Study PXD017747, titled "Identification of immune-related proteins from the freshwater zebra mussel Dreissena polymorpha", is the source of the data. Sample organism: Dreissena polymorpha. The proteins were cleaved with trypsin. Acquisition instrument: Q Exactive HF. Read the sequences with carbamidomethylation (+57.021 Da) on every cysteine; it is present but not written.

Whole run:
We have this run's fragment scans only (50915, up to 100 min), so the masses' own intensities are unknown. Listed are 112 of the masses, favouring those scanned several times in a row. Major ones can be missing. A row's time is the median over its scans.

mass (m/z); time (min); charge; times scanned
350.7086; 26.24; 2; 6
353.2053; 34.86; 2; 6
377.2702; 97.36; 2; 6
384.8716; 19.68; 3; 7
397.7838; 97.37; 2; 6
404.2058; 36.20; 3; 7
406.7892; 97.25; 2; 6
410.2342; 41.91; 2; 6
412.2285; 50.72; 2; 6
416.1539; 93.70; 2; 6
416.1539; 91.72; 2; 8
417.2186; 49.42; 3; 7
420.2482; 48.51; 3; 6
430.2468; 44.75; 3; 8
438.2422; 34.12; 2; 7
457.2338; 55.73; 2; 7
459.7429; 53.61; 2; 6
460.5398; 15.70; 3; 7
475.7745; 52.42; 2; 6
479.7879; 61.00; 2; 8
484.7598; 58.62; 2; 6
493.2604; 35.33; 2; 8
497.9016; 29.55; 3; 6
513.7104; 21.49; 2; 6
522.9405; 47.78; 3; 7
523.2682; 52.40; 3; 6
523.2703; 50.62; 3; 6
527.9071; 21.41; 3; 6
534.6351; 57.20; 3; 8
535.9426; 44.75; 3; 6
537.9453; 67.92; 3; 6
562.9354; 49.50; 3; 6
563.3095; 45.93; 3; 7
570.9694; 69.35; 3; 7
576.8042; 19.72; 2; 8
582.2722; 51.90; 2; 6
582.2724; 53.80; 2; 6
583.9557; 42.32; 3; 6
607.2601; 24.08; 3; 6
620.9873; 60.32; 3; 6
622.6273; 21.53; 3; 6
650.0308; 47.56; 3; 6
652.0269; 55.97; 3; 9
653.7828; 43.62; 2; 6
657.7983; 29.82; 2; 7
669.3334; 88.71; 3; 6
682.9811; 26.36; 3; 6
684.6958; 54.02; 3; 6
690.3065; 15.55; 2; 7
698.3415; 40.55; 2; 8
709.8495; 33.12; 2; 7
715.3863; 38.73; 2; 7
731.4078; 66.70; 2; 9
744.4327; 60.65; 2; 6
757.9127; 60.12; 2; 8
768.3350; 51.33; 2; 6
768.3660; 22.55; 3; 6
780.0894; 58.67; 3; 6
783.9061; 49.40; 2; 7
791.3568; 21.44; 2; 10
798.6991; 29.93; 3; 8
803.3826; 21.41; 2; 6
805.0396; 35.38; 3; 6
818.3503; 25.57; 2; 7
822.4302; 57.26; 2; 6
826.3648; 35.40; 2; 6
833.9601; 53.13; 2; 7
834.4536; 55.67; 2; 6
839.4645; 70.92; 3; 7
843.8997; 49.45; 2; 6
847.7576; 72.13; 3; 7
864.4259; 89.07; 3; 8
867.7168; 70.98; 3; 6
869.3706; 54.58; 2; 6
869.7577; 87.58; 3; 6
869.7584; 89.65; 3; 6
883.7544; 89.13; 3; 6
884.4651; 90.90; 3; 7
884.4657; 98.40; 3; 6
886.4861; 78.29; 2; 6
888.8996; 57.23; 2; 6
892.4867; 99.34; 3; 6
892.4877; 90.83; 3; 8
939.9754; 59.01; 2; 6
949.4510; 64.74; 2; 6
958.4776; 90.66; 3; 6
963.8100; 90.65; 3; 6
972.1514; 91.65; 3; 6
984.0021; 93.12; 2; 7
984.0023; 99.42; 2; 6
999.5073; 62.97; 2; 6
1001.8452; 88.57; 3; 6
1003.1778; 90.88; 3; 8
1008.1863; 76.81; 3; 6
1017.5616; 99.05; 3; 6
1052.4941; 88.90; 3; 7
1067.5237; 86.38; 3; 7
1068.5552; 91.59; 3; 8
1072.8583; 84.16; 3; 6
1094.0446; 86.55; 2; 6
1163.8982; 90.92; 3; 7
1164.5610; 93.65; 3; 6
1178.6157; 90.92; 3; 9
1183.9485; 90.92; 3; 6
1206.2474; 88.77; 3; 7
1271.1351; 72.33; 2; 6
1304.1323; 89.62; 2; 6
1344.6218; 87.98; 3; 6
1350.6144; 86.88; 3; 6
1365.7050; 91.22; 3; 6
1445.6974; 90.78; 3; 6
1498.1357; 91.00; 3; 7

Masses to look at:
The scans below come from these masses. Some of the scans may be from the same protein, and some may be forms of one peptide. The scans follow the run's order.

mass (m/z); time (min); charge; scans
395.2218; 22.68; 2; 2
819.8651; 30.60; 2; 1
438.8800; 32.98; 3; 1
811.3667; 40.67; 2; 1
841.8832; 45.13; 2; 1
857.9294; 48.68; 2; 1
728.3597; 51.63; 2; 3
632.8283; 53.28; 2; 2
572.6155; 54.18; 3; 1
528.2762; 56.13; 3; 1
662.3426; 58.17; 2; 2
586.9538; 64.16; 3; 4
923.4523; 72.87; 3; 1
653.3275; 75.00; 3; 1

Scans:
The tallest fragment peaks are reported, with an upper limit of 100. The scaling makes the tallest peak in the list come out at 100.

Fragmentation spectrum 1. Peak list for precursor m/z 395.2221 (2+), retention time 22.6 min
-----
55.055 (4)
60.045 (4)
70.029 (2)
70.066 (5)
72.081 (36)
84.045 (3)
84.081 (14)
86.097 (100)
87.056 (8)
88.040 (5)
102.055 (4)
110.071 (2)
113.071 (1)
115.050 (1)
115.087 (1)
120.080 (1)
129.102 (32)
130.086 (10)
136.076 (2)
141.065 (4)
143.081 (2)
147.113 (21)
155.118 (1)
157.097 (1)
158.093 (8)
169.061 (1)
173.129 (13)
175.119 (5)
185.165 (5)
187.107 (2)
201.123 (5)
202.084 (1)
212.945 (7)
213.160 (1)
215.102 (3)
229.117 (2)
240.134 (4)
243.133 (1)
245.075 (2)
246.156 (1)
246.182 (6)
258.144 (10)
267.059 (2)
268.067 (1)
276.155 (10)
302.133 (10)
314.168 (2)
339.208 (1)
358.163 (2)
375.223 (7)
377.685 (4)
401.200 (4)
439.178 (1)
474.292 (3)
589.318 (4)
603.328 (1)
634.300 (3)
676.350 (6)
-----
Fragment matches: 86.097 [imm. L/I], 72.081 [imm. V], 129.102 [y1-H2O], 147.113 [y1], 84.081 [imm. K-NH3], 173.129 [a2], 302.133 [internal SDV], 130.086 [y1-NH3], 375.223 [y3], 676.350 [y6], 246.182 [y2], 201.123 [b2], 88.040 [imm. D], 589.318 [y5], 102.055 [imm. E], 60.045 [imm. S], 84.045 [imm. E-H2O], 215.102 [internal DV], 474.292 [y4], 229.117 [internal VE], 187.107 [internal DV-CO]
Candidate peptides: {"LSDVEVK": 0.99}
Source protein: Uncharacterized protein (DPMN_075136, A0A9D3YIZ7)

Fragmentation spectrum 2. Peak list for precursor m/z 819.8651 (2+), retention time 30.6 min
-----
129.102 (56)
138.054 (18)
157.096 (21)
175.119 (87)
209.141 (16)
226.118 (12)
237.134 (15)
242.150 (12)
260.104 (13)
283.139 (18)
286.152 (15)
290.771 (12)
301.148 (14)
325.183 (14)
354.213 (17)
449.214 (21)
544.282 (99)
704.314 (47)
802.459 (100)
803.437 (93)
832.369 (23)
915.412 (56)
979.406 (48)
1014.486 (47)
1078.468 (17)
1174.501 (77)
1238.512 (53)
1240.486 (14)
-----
Fragment matches: 544.282 [y5], 175.119 [y1], 1174.501 [y10-CH4SO], 129.102 [a2], 915.412 [y8-CH4SO], 1238.512 [y10], 979.406 [y8], 704.314 [y6], 832.369 [y7], 157.096 [b2], 283.139 [b4-H2O], 1078.468 [y9], 286.152 [y2-NH3], 301.148 [b4], 260.104 [internal VC]
Candidate peptides: {"GVGSVCVM[+15.9949]QCPSGQR selected as M+1": 0.99}
Source protein: Uncharacterized protein (DPMN_091793, A0A9D4L161)

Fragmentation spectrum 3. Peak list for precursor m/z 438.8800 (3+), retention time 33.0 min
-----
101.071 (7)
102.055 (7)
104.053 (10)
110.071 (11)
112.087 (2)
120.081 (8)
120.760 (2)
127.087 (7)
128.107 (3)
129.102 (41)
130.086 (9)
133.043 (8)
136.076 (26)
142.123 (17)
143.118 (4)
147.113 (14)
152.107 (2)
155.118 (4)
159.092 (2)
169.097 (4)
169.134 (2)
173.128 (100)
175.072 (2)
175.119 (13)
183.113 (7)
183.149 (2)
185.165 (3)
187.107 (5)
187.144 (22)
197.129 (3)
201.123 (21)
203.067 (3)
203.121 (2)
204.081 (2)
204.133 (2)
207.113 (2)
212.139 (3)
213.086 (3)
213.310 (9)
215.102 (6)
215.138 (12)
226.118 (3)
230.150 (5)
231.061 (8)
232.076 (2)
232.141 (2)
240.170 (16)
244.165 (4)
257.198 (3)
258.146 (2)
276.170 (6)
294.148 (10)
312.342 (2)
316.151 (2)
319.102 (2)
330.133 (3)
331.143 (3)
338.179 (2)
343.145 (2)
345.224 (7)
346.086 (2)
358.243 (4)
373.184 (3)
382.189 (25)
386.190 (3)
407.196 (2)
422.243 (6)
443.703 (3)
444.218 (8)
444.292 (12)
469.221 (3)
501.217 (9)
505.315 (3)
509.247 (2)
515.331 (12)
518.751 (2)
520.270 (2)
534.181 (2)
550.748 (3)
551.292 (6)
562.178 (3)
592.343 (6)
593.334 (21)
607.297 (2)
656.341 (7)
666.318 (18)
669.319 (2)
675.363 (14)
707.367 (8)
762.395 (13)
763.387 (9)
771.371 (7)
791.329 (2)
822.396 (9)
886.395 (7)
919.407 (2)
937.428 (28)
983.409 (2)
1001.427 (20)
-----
Fragment matches: 129.102 [y1-H2O], 937.428 [y8-CH4SO], 187.144 [a2], 1001.427 [y8], 147.113 [y1], 215.138 [b2], 104.053 [imm. M], 294.148 [y2], 822.396 [y7-CH4SO], 501.217 [y8^2], 130.086 [y1-NH3], 120.081 [imm. F], 886.395 [y7], 656.341 [y5], 771.371 [y6], 592.343 [y5-CH4SO], 422.243 [y3], 230.150 [y2-CH4SO], 358.243 [y3-CH4SO], 197.129 [b2-H2O], 550.748 [y9^2], 469.221 [y8-CH4SO^2], 443.703 [y7^2], 505.315 [y4-CH4SO], 386.190 [y6^2], 983.409 [y8-H2O], 518.751 [y9-CH4SO^2]
Candidate peptides: {"ITVDDDSFKM[+15.9949]K": 0.99}
Source protein: Galectin (DPMN_087444, A0A9D4KST6)

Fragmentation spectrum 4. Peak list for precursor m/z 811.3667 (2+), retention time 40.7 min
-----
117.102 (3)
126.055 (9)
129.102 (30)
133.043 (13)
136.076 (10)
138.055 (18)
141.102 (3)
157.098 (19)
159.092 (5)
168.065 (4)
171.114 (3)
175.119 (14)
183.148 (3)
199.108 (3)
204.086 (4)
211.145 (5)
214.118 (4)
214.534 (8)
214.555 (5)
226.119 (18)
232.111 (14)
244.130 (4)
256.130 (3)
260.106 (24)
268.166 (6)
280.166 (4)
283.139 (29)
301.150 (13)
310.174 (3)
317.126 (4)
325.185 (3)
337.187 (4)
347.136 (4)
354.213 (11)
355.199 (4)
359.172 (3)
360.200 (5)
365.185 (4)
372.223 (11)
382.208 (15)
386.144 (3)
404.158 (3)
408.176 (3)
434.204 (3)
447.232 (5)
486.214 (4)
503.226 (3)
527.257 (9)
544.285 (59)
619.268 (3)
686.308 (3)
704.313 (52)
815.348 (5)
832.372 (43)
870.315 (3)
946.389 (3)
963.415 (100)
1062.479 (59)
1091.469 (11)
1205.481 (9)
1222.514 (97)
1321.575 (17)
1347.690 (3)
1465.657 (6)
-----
Fragment matches: 963.415 [y8], 1222.514 [y10], 1062.479 [y9], 544.285 [y5], 704.313 [y6], 832.372 [y7], 129.102 [a2], 283.139 [b4-H2O], 260.106 [internal VC], 157.098 [b2], 226.119 [internal VGS-H2O], 1321.575 [y11], 382.208 [b5-H2O], 175.119 [y1], 232.111 [internal VC-CO], 301.150 [b4], 133.043 [imm. C(cam)], 527.257 [y5-NH3], 1205.481 [y10-NH3], 815.348 [y7-NH3], 447.232 [y4], 360.200 [y3], 347.136 [internal SVC], 244.130 [internal VGS], 214.118 [b3], 946.389 [y8-NH3], 404.158 [internal GSVC], 359.172 [internal VCV], 686.308 [y6-H2O], 408.176 [y7-NH3^2]
Candidate peptides: {"GVGSVCVMQCPSGQR": 0.99}
Source protein: Uncharacterized protein (DPMN_091793, A0A9D4L161)

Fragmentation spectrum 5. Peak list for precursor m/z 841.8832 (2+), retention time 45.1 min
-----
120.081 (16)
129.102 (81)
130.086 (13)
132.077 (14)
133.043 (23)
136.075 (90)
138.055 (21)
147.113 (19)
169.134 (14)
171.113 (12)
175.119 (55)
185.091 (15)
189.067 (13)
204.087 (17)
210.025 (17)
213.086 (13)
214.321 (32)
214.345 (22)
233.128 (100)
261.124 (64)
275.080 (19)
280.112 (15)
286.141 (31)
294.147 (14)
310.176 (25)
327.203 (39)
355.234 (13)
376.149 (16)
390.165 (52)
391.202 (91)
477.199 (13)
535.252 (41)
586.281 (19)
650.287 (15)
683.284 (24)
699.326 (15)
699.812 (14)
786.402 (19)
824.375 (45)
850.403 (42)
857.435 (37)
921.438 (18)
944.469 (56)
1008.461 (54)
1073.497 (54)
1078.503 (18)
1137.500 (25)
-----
Fragment matches: 391.202 [y3], 136.075 [imm. Y], 129.102 [y1-H2O], 944.469 [y10-CH4SO], 1008.461 [y10], 390.165 [internal PYE], 850.403 [y8], 535.252 [y5], 327.203 [y3-CH4SO], 857.435 [y9-CH4SO], 286.141 [b3], 1137.500 [y11], 147.113 [y1], 786.402 [y8-CH4SO], 586.281 [y6-CH4SO], 921.438 [y9], 376.149 [internal DPY], 650.287 [y6], 699.326 [y13^2], 294.147 [y2], 477.199 [internal PYES], 130.086 [y1-NH3], 171.113 [b2]
Candidate peptides: {"LGDPYESASIDGSPM[+15.9949]K": 0.99}
Source protein: Uncharacterized protein (DPMN_151279, A0A9D4FF02)

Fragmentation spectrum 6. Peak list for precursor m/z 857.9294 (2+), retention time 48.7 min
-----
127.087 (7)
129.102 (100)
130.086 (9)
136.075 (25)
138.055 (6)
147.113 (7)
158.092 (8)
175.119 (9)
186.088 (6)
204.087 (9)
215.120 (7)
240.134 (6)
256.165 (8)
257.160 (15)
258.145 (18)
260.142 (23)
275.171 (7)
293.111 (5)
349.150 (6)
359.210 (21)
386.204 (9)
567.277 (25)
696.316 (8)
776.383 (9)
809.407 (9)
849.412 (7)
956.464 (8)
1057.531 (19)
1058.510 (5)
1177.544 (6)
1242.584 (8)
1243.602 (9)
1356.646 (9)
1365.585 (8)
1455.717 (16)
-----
Fragment matches: 129.102 [y1-H2O], 136.075 [imm. Y], 567.277 [y4], 260.142 [b2], 359.210 [b3], 1057.531 [y8], 258.145 [y2-NH3], 1455.717 [y12], 257.160 [y2-H2O], 386.204 [y3-H2O], 130.086 [y1-NH3], 809.407 [y6], 1356.646 [y11], 1242.584 [y10], 158.092 [internal GQ-CO], 696.316 [y5], 956.464 [y7], 147.113 [y1], 275.171 [y2], 849.412 [p-NH3^2], 186.088 [internal GQ], 293.111 [internal EY]
Candidate peptides: {"MKVNGQTFLEYEQK": 0.99}
Source protein: Galectin (DPMN_087444, A0A9D4KST6)

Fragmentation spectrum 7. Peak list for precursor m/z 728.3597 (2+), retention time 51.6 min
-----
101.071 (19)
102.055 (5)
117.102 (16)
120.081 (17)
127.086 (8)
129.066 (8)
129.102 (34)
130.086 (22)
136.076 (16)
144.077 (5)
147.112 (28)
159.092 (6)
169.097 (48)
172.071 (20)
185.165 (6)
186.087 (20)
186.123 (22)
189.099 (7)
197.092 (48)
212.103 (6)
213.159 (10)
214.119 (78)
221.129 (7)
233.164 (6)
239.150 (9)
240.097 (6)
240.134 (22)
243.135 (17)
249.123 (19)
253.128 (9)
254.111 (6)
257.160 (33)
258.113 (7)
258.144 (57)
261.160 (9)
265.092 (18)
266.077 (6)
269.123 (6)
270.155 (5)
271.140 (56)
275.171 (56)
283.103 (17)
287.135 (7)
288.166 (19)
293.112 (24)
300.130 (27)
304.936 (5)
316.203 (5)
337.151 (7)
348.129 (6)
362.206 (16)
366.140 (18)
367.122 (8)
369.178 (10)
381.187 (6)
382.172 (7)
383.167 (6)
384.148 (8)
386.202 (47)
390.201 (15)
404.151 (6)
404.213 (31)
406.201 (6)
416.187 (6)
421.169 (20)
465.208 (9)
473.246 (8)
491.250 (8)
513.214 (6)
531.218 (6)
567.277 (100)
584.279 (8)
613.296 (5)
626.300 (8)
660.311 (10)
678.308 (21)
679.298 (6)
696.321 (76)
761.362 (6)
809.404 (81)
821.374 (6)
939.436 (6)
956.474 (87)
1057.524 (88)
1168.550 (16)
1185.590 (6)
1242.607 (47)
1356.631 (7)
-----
Compared with scan 6, the neutral mass is about 259.14 Da lighter. Recurring here: that scan's y2, y4, y5, y6, y7, y8, y10 and y11.
Fragment matches: 567.277 [y4], 1057.524 [y8], 956.474 [y7], 809.404 [y6], 214.119 [b2], 696.321 [y5], 258.144 [y2-NH3], 271.140 [b3], 275.171 [y2], 197.092 [b2-NH3], 1242.607 [y10], 386.202 [y3-H2O], 129.102 [y1-H2O], 257.160 [y2-H2O], 404.213 [y3], 147.112 [y1], 300.130 [internal NGQ], 293.112 [internal EY], 186.123 [a2], 130.086 [y1-NH3], 678.308 [y5-H2O], 186.087 [internal GQ], 421.169 [internal YEQ], 172.071 [internal NG], 101.071 [imm. Q], 249.123 [internal TF], 120.081 [imm. F], 243.135 [internal LE], 136.076 [imm. Y], 362.206 [internal TFL], 1168.550 [y9-NH3], 390.201 [internal FLE], 261.160 [internal FL], 253.128 [b3-H2O], 584.279 [y9-H2O^2], 491.250 [internal TFLE], 382.172 [b4-NH3], 287.135 [internal GQT], 1356.631 [y11], 221.129 [internal TF-CO], 381.187 [b4-H2O], 679.298 [y5-NH3], 233.164 [internal FL-CO], 254.111 [b3-NH3], 269.123 [internal GQT-H2O], 1185.590 [y9], 939.436 [y7-NH3], 102.055 [imm. E], 613.296 [y10-NH3^2], 144.077 [internal NG-CO]
Candidate peptides: {"VNGQTFLEYEQK": 0.99}
Source protein: Galectin (DPMN_087444, A0A9D4KST6)

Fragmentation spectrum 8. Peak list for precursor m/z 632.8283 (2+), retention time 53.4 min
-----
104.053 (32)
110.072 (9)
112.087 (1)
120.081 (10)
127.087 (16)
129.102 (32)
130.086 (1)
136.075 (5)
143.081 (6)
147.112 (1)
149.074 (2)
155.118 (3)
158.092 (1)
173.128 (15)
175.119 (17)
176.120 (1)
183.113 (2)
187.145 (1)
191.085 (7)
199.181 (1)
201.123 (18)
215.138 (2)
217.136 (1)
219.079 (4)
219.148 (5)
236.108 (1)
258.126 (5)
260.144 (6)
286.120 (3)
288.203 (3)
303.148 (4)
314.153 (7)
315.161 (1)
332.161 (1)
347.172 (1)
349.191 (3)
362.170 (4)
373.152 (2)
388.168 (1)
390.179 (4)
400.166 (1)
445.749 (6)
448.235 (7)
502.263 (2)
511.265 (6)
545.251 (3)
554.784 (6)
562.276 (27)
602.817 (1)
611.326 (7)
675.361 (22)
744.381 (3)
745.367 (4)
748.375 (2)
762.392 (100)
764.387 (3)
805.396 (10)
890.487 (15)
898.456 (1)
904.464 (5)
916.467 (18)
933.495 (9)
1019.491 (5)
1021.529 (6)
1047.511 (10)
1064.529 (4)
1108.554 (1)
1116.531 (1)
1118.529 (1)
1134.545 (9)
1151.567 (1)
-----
Fragment matches: 762.392 [y6], 104.053 [imm. M], 562.276 [y4], 675.361 [y5], 201.123 [b2], 916.467 [y7-NH3], 175.119 [y1], 173.128 [a2], 1047.511 [y8-NH3], 933.495 [y7], 1134.545 [y9-NH3], 314.153 [b3-H2O], 191.085 [internal SM-CO], 448.235 [y3], 745.367 [y6-NH3], 390.179 [internal SMK[+43.0058]], 1064.529 [y8], 219.079 [internal SM], 303.148 [internal MK[+43.0058]], 545.251 [y4-NH3], 288.203 [y2], 744.381 [y6-H2O], 183.113 [b2-H2O], 1151.567 [y9], 332.161 [b3], 158.092 [y1-NH3], 176.120 [y1+i], 388.168 [internal INC], 112.087 [imm. R-NH3]
Candidate peptides: {"LSMK[+43.0058]SINCIR": 0.90}
Source protein: Galectin (DPMN_087444, A0A9D4KST6)

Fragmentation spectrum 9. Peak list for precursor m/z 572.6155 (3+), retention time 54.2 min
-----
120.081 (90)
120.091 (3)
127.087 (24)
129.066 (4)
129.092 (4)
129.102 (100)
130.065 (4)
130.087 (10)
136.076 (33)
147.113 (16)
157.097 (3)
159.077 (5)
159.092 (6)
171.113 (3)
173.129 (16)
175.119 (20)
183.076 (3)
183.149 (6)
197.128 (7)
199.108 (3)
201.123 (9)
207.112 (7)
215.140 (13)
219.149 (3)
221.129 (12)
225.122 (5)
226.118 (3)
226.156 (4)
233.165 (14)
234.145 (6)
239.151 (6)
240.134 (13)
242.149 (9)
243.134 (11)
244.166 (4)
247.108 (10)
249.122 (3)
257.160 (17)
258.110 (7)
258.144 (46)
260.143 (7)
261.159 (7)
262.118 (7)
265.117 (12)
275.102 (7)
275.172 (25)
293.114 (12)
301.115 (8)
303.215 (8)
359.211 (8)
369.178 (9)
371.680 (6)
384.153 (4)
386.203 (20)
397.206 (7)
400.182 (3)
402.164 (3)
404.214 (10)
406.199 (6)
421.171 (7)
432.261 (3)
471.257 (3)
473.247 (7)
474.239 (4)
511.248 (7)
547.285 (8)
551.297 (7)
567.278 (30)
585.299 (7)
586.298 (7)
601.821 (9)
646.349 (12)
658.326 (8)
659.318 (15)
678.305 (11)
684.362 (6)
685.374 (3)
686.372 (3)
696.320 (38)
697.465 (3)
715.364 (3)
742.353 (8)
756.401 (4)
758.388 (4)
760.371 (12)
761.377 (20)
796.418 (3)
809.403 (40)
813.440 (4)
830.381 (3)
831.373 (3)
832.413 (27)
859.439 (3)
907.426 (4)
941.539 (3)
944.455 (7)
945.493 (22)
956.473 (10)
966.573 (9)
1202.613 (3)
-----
Compared with scan 6, this peptide measures about 0.98 Da heavier. Recurring here: scan 6's b2, b3, y1, y2, y4, y5, y6 and y7.
Fragment matches: 129.102 [y1-H2O], 120.081 [imm. F], 258.144 [y2-NH3], 809.403 [y6], 696.320 [y5], 136.076 [imm. Y], 567.278 [y4], 275.172 [y2], 386.203 [y3-H2O], 257.160 [y2-H2O], 147.113 [y1], 659.318 [b6], 760.371 [b7], 678.305 [y5-H2O], 956.473 [y7], 130.087 [y1-NH3], 404.214 [y3], 359.211 [b3], 742.353 [b7-H2O], 301.115 [internal N[+0.9840]GQ], 260.143 [b2], 421.171 [internal YEQ], 371.680 [b7-H2O^2], 406.199 [internal LEY], 907.426 [b8], 474.239 [b4], 400.182 [internal VN[+0.9840]GQ], 402.164 [internal N[+0.9840]GQT]
Candidate peptides: {"MKVN[+0.9840]GQTFLEYEQK": 0.95}
Source protein: Galectin (DPMN_087444, A0A9D4KST6)

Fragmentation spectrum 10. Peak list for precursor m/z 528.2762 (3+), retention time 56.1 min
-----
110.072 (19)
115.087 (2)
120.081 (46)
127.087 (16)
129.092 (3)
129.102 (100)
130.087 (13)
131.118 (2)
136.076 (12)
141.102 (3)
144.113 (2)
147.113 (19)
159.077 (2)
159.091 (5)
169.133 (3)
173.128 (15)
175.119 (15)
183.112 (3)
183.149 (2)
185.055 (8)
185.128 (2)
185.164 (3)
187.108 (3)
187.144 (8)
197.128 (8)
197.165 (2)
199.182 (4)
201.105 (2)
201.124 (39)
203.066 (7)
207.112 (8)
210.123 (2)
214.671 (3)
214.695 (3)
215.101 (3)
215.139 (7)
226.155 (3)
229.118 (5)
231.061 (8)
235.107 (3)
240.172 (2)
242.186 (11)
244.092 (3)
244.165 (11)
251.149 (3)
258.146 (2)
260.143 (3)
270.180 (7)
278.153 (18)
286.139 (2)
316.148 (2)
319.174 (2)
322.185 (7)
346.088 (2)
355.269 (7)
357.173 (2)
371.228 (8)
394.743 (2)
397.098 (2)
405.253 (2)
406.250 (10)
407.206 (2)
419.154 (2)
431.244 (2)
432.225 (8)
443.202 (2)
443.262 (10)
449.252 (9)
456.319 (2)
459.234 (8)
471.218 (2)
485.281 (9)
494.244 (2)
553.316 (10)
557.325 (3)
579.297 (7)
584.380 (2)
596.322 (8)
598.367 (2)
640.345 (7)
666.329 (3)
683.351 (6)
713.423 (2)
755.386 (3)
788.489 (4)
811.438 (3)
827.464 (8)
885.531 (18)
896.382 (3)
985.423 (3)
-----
Fragment matches: none made
Candidate peptides: none found

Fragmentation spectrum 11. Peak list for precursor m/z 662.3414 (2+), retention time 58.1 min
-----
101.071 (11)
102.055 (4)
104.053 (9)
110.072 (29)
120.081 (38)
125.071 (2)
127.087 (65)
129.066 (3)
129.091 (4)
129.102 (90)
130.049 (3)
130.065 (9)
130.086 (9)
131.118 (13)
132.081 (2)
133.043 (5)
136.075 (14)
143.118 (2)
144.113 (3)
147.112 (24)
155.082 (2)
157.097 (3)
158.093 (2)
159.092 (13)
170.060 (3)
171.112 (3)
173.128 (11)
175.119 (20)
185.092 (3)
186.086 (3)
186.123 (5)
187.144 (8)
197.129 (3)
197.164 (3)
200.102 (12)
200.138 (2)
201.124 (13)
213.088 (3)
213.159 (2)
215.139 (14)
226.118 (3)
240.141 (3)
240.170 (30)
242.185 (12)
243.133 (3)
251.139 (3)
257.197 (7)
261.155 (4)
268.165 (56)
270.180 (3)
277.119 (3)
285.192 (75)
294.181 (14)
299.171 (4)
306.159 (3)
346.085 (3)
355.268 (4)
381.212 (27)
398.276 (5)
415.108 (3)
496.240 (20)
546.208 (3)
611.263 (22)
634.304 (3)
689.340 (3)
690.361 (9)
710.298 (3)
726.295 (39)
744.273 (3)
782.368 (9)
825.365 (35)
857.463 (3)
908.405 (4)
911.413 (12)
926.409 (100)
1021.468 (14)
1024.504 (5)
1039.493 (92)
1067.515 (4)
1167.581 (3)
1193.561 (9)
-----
Fragment matches: 926.409 [y8], 1039.493 [y9], 129.102 [y1-H2O], 285.192 [b2], 268.165 [b2-NH3], 726.295 [y6], 120.081 [imm. F], 825.365 [y7], 381.212 [y3], 147.112 [y1], 611.263 [y5], 496.240 [y4], 215.139 [internal IT], 294.181 [y2], 201.124 [internal TV], 173.128 [internal TV-CO], 130.086 [y1-NH3], 1193.561 [y10-NH3], 187.144 [internal IT-CO], 257.197 [a2], 398.276 [b3], 908.405 [y8-H2O], 197.129 [internal IT-H2O], 346.085 [internal DDD]
Candidate peptides: {"IK[+43.0058]ITVDDDSFK": 0.90}
Source protein: Galectin (DPMN_087444, A0A9D4KST6)

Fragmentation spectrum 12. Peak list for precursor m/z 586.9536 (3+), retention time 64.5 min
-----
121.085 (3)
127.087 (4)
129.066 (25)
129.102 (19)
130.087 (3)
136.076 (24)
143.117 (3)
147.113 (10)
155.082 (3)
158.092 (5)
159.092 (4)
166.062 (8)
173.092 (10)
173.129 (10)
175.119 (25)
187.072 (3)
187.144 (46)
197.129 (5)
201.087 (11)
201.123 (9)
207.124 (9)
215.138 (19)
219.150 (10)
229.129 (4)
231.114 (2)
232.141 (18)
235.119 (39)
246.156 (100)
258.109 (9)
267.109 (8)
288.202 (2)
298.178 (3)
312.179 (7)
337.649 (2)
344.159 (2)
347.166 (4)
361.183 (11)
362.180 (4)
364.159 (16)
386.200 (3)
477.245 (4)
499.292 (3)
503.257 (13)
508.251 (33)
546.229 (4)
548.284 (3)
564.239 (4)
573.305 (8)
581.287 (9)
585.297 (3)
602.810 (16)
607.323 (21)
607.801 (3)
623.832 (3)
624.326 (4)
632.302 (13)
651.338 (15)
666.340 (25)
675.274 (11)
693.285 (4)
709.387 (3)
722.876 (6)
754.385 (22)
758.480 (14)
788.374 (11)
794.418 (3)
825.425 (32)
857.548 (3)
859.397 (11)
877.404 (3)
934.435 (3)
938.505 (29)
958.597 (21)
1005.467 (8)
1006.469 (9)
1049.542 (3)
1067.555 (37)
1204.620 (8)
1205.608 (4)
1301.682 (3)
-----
Fragment matches: 246.156 [y2], 235.119 [internal PH], 1067.555 [y9], 508.251 [y4], 825.425 [y7], 938.505 [y8], 129.066 [b2], 175.119 [y1], 754.385 [y6], 607.323 [y5], 364.159 [internal EPH], 602.810 [y10^2], 651.338 [y11^2], 201.087 [internal AD[+14.0157]], 361.183 [y3], 173.092 [internal AD[+14.0157]-CO], 207.124 [internal PH-CO], 1006.469 [b10+i], 258.109 [b3], 267.109 [internal HE], 1204.620 [y10], 1005.467 [b10], 158.092 [y1-NH3], 229.129 [y2-NH3], 477.245 [internal PHEI], 548.284 [internal PHEIA], 934.435 [b9], 1049.542 [y9-H2O], 187.072 [internal DA], 337.649 [b7-H2O^2], 344.159 [y3-NH3]
Candidate peptides: {"GAD[+14.0157]AEPHEIAFVFDAR": 0.75, "GADAE[+14.0157]PHEIAFVFDAR": 0.15}
Source protein: Galectin (DPMN_087444, A0A9D4KST6)

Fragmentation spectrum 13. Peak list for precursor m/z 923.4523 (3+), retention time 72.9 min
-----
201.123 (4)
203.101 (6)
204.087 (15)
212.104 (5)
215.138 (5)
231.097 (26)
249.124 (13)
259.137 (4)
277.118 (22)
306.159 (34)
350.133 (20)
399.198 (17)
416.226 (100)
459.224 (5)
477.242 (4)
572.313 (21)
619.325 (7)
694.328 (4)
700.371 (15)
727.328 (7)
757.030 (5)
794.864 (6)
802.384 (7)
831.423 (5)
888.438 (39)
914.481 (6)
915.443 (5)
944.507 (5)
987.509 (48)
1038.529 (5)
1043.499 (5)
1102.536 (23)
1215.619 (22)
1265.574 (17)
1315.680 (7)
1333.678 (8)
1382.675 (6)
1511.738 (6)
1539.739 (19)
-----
Fragment matches: 416.226 [y4], 987.509 [y10], 888.438 [y9], 231.097 [b2], 1102.536 [y11], 1215.619 [y12], 572.313 [y6], 1265.574 [b11], 399.198 [y4-NH3], 700.371 [y7], 203.101 [a2], 215.138 [internal IT], 831.423 [y8]
Candidate peptides: {"TEITYNKDGDQWVIDVGMQGVPGSR selected as M+3": 0.90}
Source protein: Uncharacterized protein (DPMN_151279, A0A9D4FF02)

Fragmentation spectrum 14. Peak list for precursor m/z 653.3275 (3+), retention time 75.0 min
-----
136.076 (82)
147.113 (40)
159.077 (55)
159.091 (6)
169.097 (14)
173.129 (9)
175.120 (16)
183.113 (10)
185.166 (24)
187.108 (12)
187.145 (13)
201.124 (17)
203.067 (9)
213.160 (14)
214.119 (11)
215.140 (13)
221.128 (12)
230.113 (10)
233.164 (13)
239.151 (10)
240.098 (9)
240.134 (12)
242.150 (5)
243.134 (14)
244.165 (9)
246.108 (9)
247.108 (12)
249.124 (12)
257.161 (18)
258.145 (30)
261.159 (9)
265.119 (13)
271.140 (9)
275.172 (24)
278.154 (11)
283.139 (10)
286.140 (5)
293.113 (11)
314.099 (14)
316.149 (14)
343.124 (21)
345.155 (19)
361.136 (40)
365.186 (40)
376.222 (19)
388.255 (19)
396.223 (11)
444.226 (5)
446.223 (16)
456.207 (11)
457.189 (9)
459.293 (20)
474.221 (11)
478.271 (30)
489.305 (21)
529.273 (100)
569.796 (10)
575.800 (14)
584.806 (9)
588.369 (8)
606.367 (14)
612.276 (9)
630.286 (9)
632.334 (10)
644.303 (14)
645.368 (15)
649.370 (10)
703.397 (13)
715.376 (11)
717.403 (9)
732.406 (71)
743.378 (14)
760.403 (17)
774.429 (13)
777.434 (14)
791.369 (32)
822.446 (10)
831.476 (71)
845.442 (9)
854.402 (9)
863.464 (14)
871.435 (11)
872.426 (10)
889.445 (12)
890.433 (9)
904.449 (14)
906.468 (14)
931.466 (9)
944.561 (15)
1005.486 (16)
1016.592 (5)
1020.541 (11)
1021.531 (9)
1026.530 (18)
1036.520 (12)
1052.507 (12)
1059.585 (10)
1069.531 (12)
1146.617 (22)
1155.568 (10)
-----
Relative to scan 7, this peptide measures about 502.26 Da heavier. The peaks in common include that scan's b2, b3 and y1. Moved by the same mass: that scan's y2 to 777.434 (y6 here), y3 to 906.468 (y7 here), y4 to 1069.531 (y8 here).
Fragment matches: 136.076 [imm. Y], 732.406 [a7], 365.186 [y3], 147.113 [y1], 478.271 [y4], 760.403 [b7], 906.468 [y7], 743.378 [b7-NH3], 777.434 [y6], 1052.507 [b9], 889.445 [b8], 1069.531 [y8], 214.119 [b2], 871.435 [b8-H2O], 278.154 [y2], 649.370 [y5], 872.426 [b8-NH3], 630.286 [b6-NH3], 271.140 [b3]
Candidate peptides: {"VNGQTFLEYEQK[+43.0058]LSMK": 0.90}
Source protein: Galectin (DPMN_087444, A0A9D4KST6)

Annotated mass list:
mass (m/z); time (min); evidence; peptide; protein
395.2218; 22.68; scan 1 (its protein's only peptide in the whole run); LSDVEVK; Uncharacterized protein (A0A9D3YIZ7) (rests on one peptide)
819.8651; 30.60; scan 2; GVGSVCVM[+15.9949]QCPSGQR selected as M+1; Uncharacterized protein (A0A9D4L161)
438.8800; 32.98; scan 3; ITVDDDSFKM[+15.9949]K; Galectin (A0A9D4KST6)
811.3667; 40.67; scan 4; GVGSVCVMQCPSGQR; Uncharacterized protein (A0A9D4L161)
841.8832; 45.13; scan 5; LGDPYESASIDGSPM[+15.9949]K; Uncharacterized protein (A0A9D4FF02)
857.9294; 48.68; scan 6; MKVNGQTFLEYEQK; Galectin (A0A9D4KST6)
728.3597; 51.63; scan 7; VNGQTFLEYEQK; Galectin (A0A9D4KST6)
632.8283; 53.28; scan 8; LSMK[+43.0058]SINCIR; Galectin (A0A9D4KST6)
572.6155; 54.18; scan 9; MKVN[+0.9840]GQTFLEYEQK; Galectin (A0A9D4KST6)
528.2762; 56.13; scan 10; unknown; -
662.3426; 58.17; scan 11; IK[+43.0058]ITVDDDSFK; Galectin (A0A9D4KST6)
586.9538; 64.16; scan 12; GAD[+14.0157]AEPHEIAFVFDAR (site uncertain); Galectin (A0A9D4KST6)
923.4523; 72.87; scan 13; TEITYNKDGDQWVIDVGMQGVPGSR selected as M+3; Uncharacterized protein (A0A9D4FF02)
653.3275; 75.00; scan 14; VNGQTFLEYEQK[+43.0058]LSMK; Galectin (A0A9D4KST6)

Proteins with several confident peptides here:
- Scans 3, 6, 7, 8, 9, 11, 12 and 14: 7 peptides of Galectin (DPMN_087444, A0A9D4KST6). These scans cover residues 44-59 and 99-133 of its 146 residues.
- Scans 5 and 13: 2 peptides of Uncharacterized protein (DPMN_151279, A0A9D4FF02). These scans cover residues 41-65 and 71-86 of its 139 residues.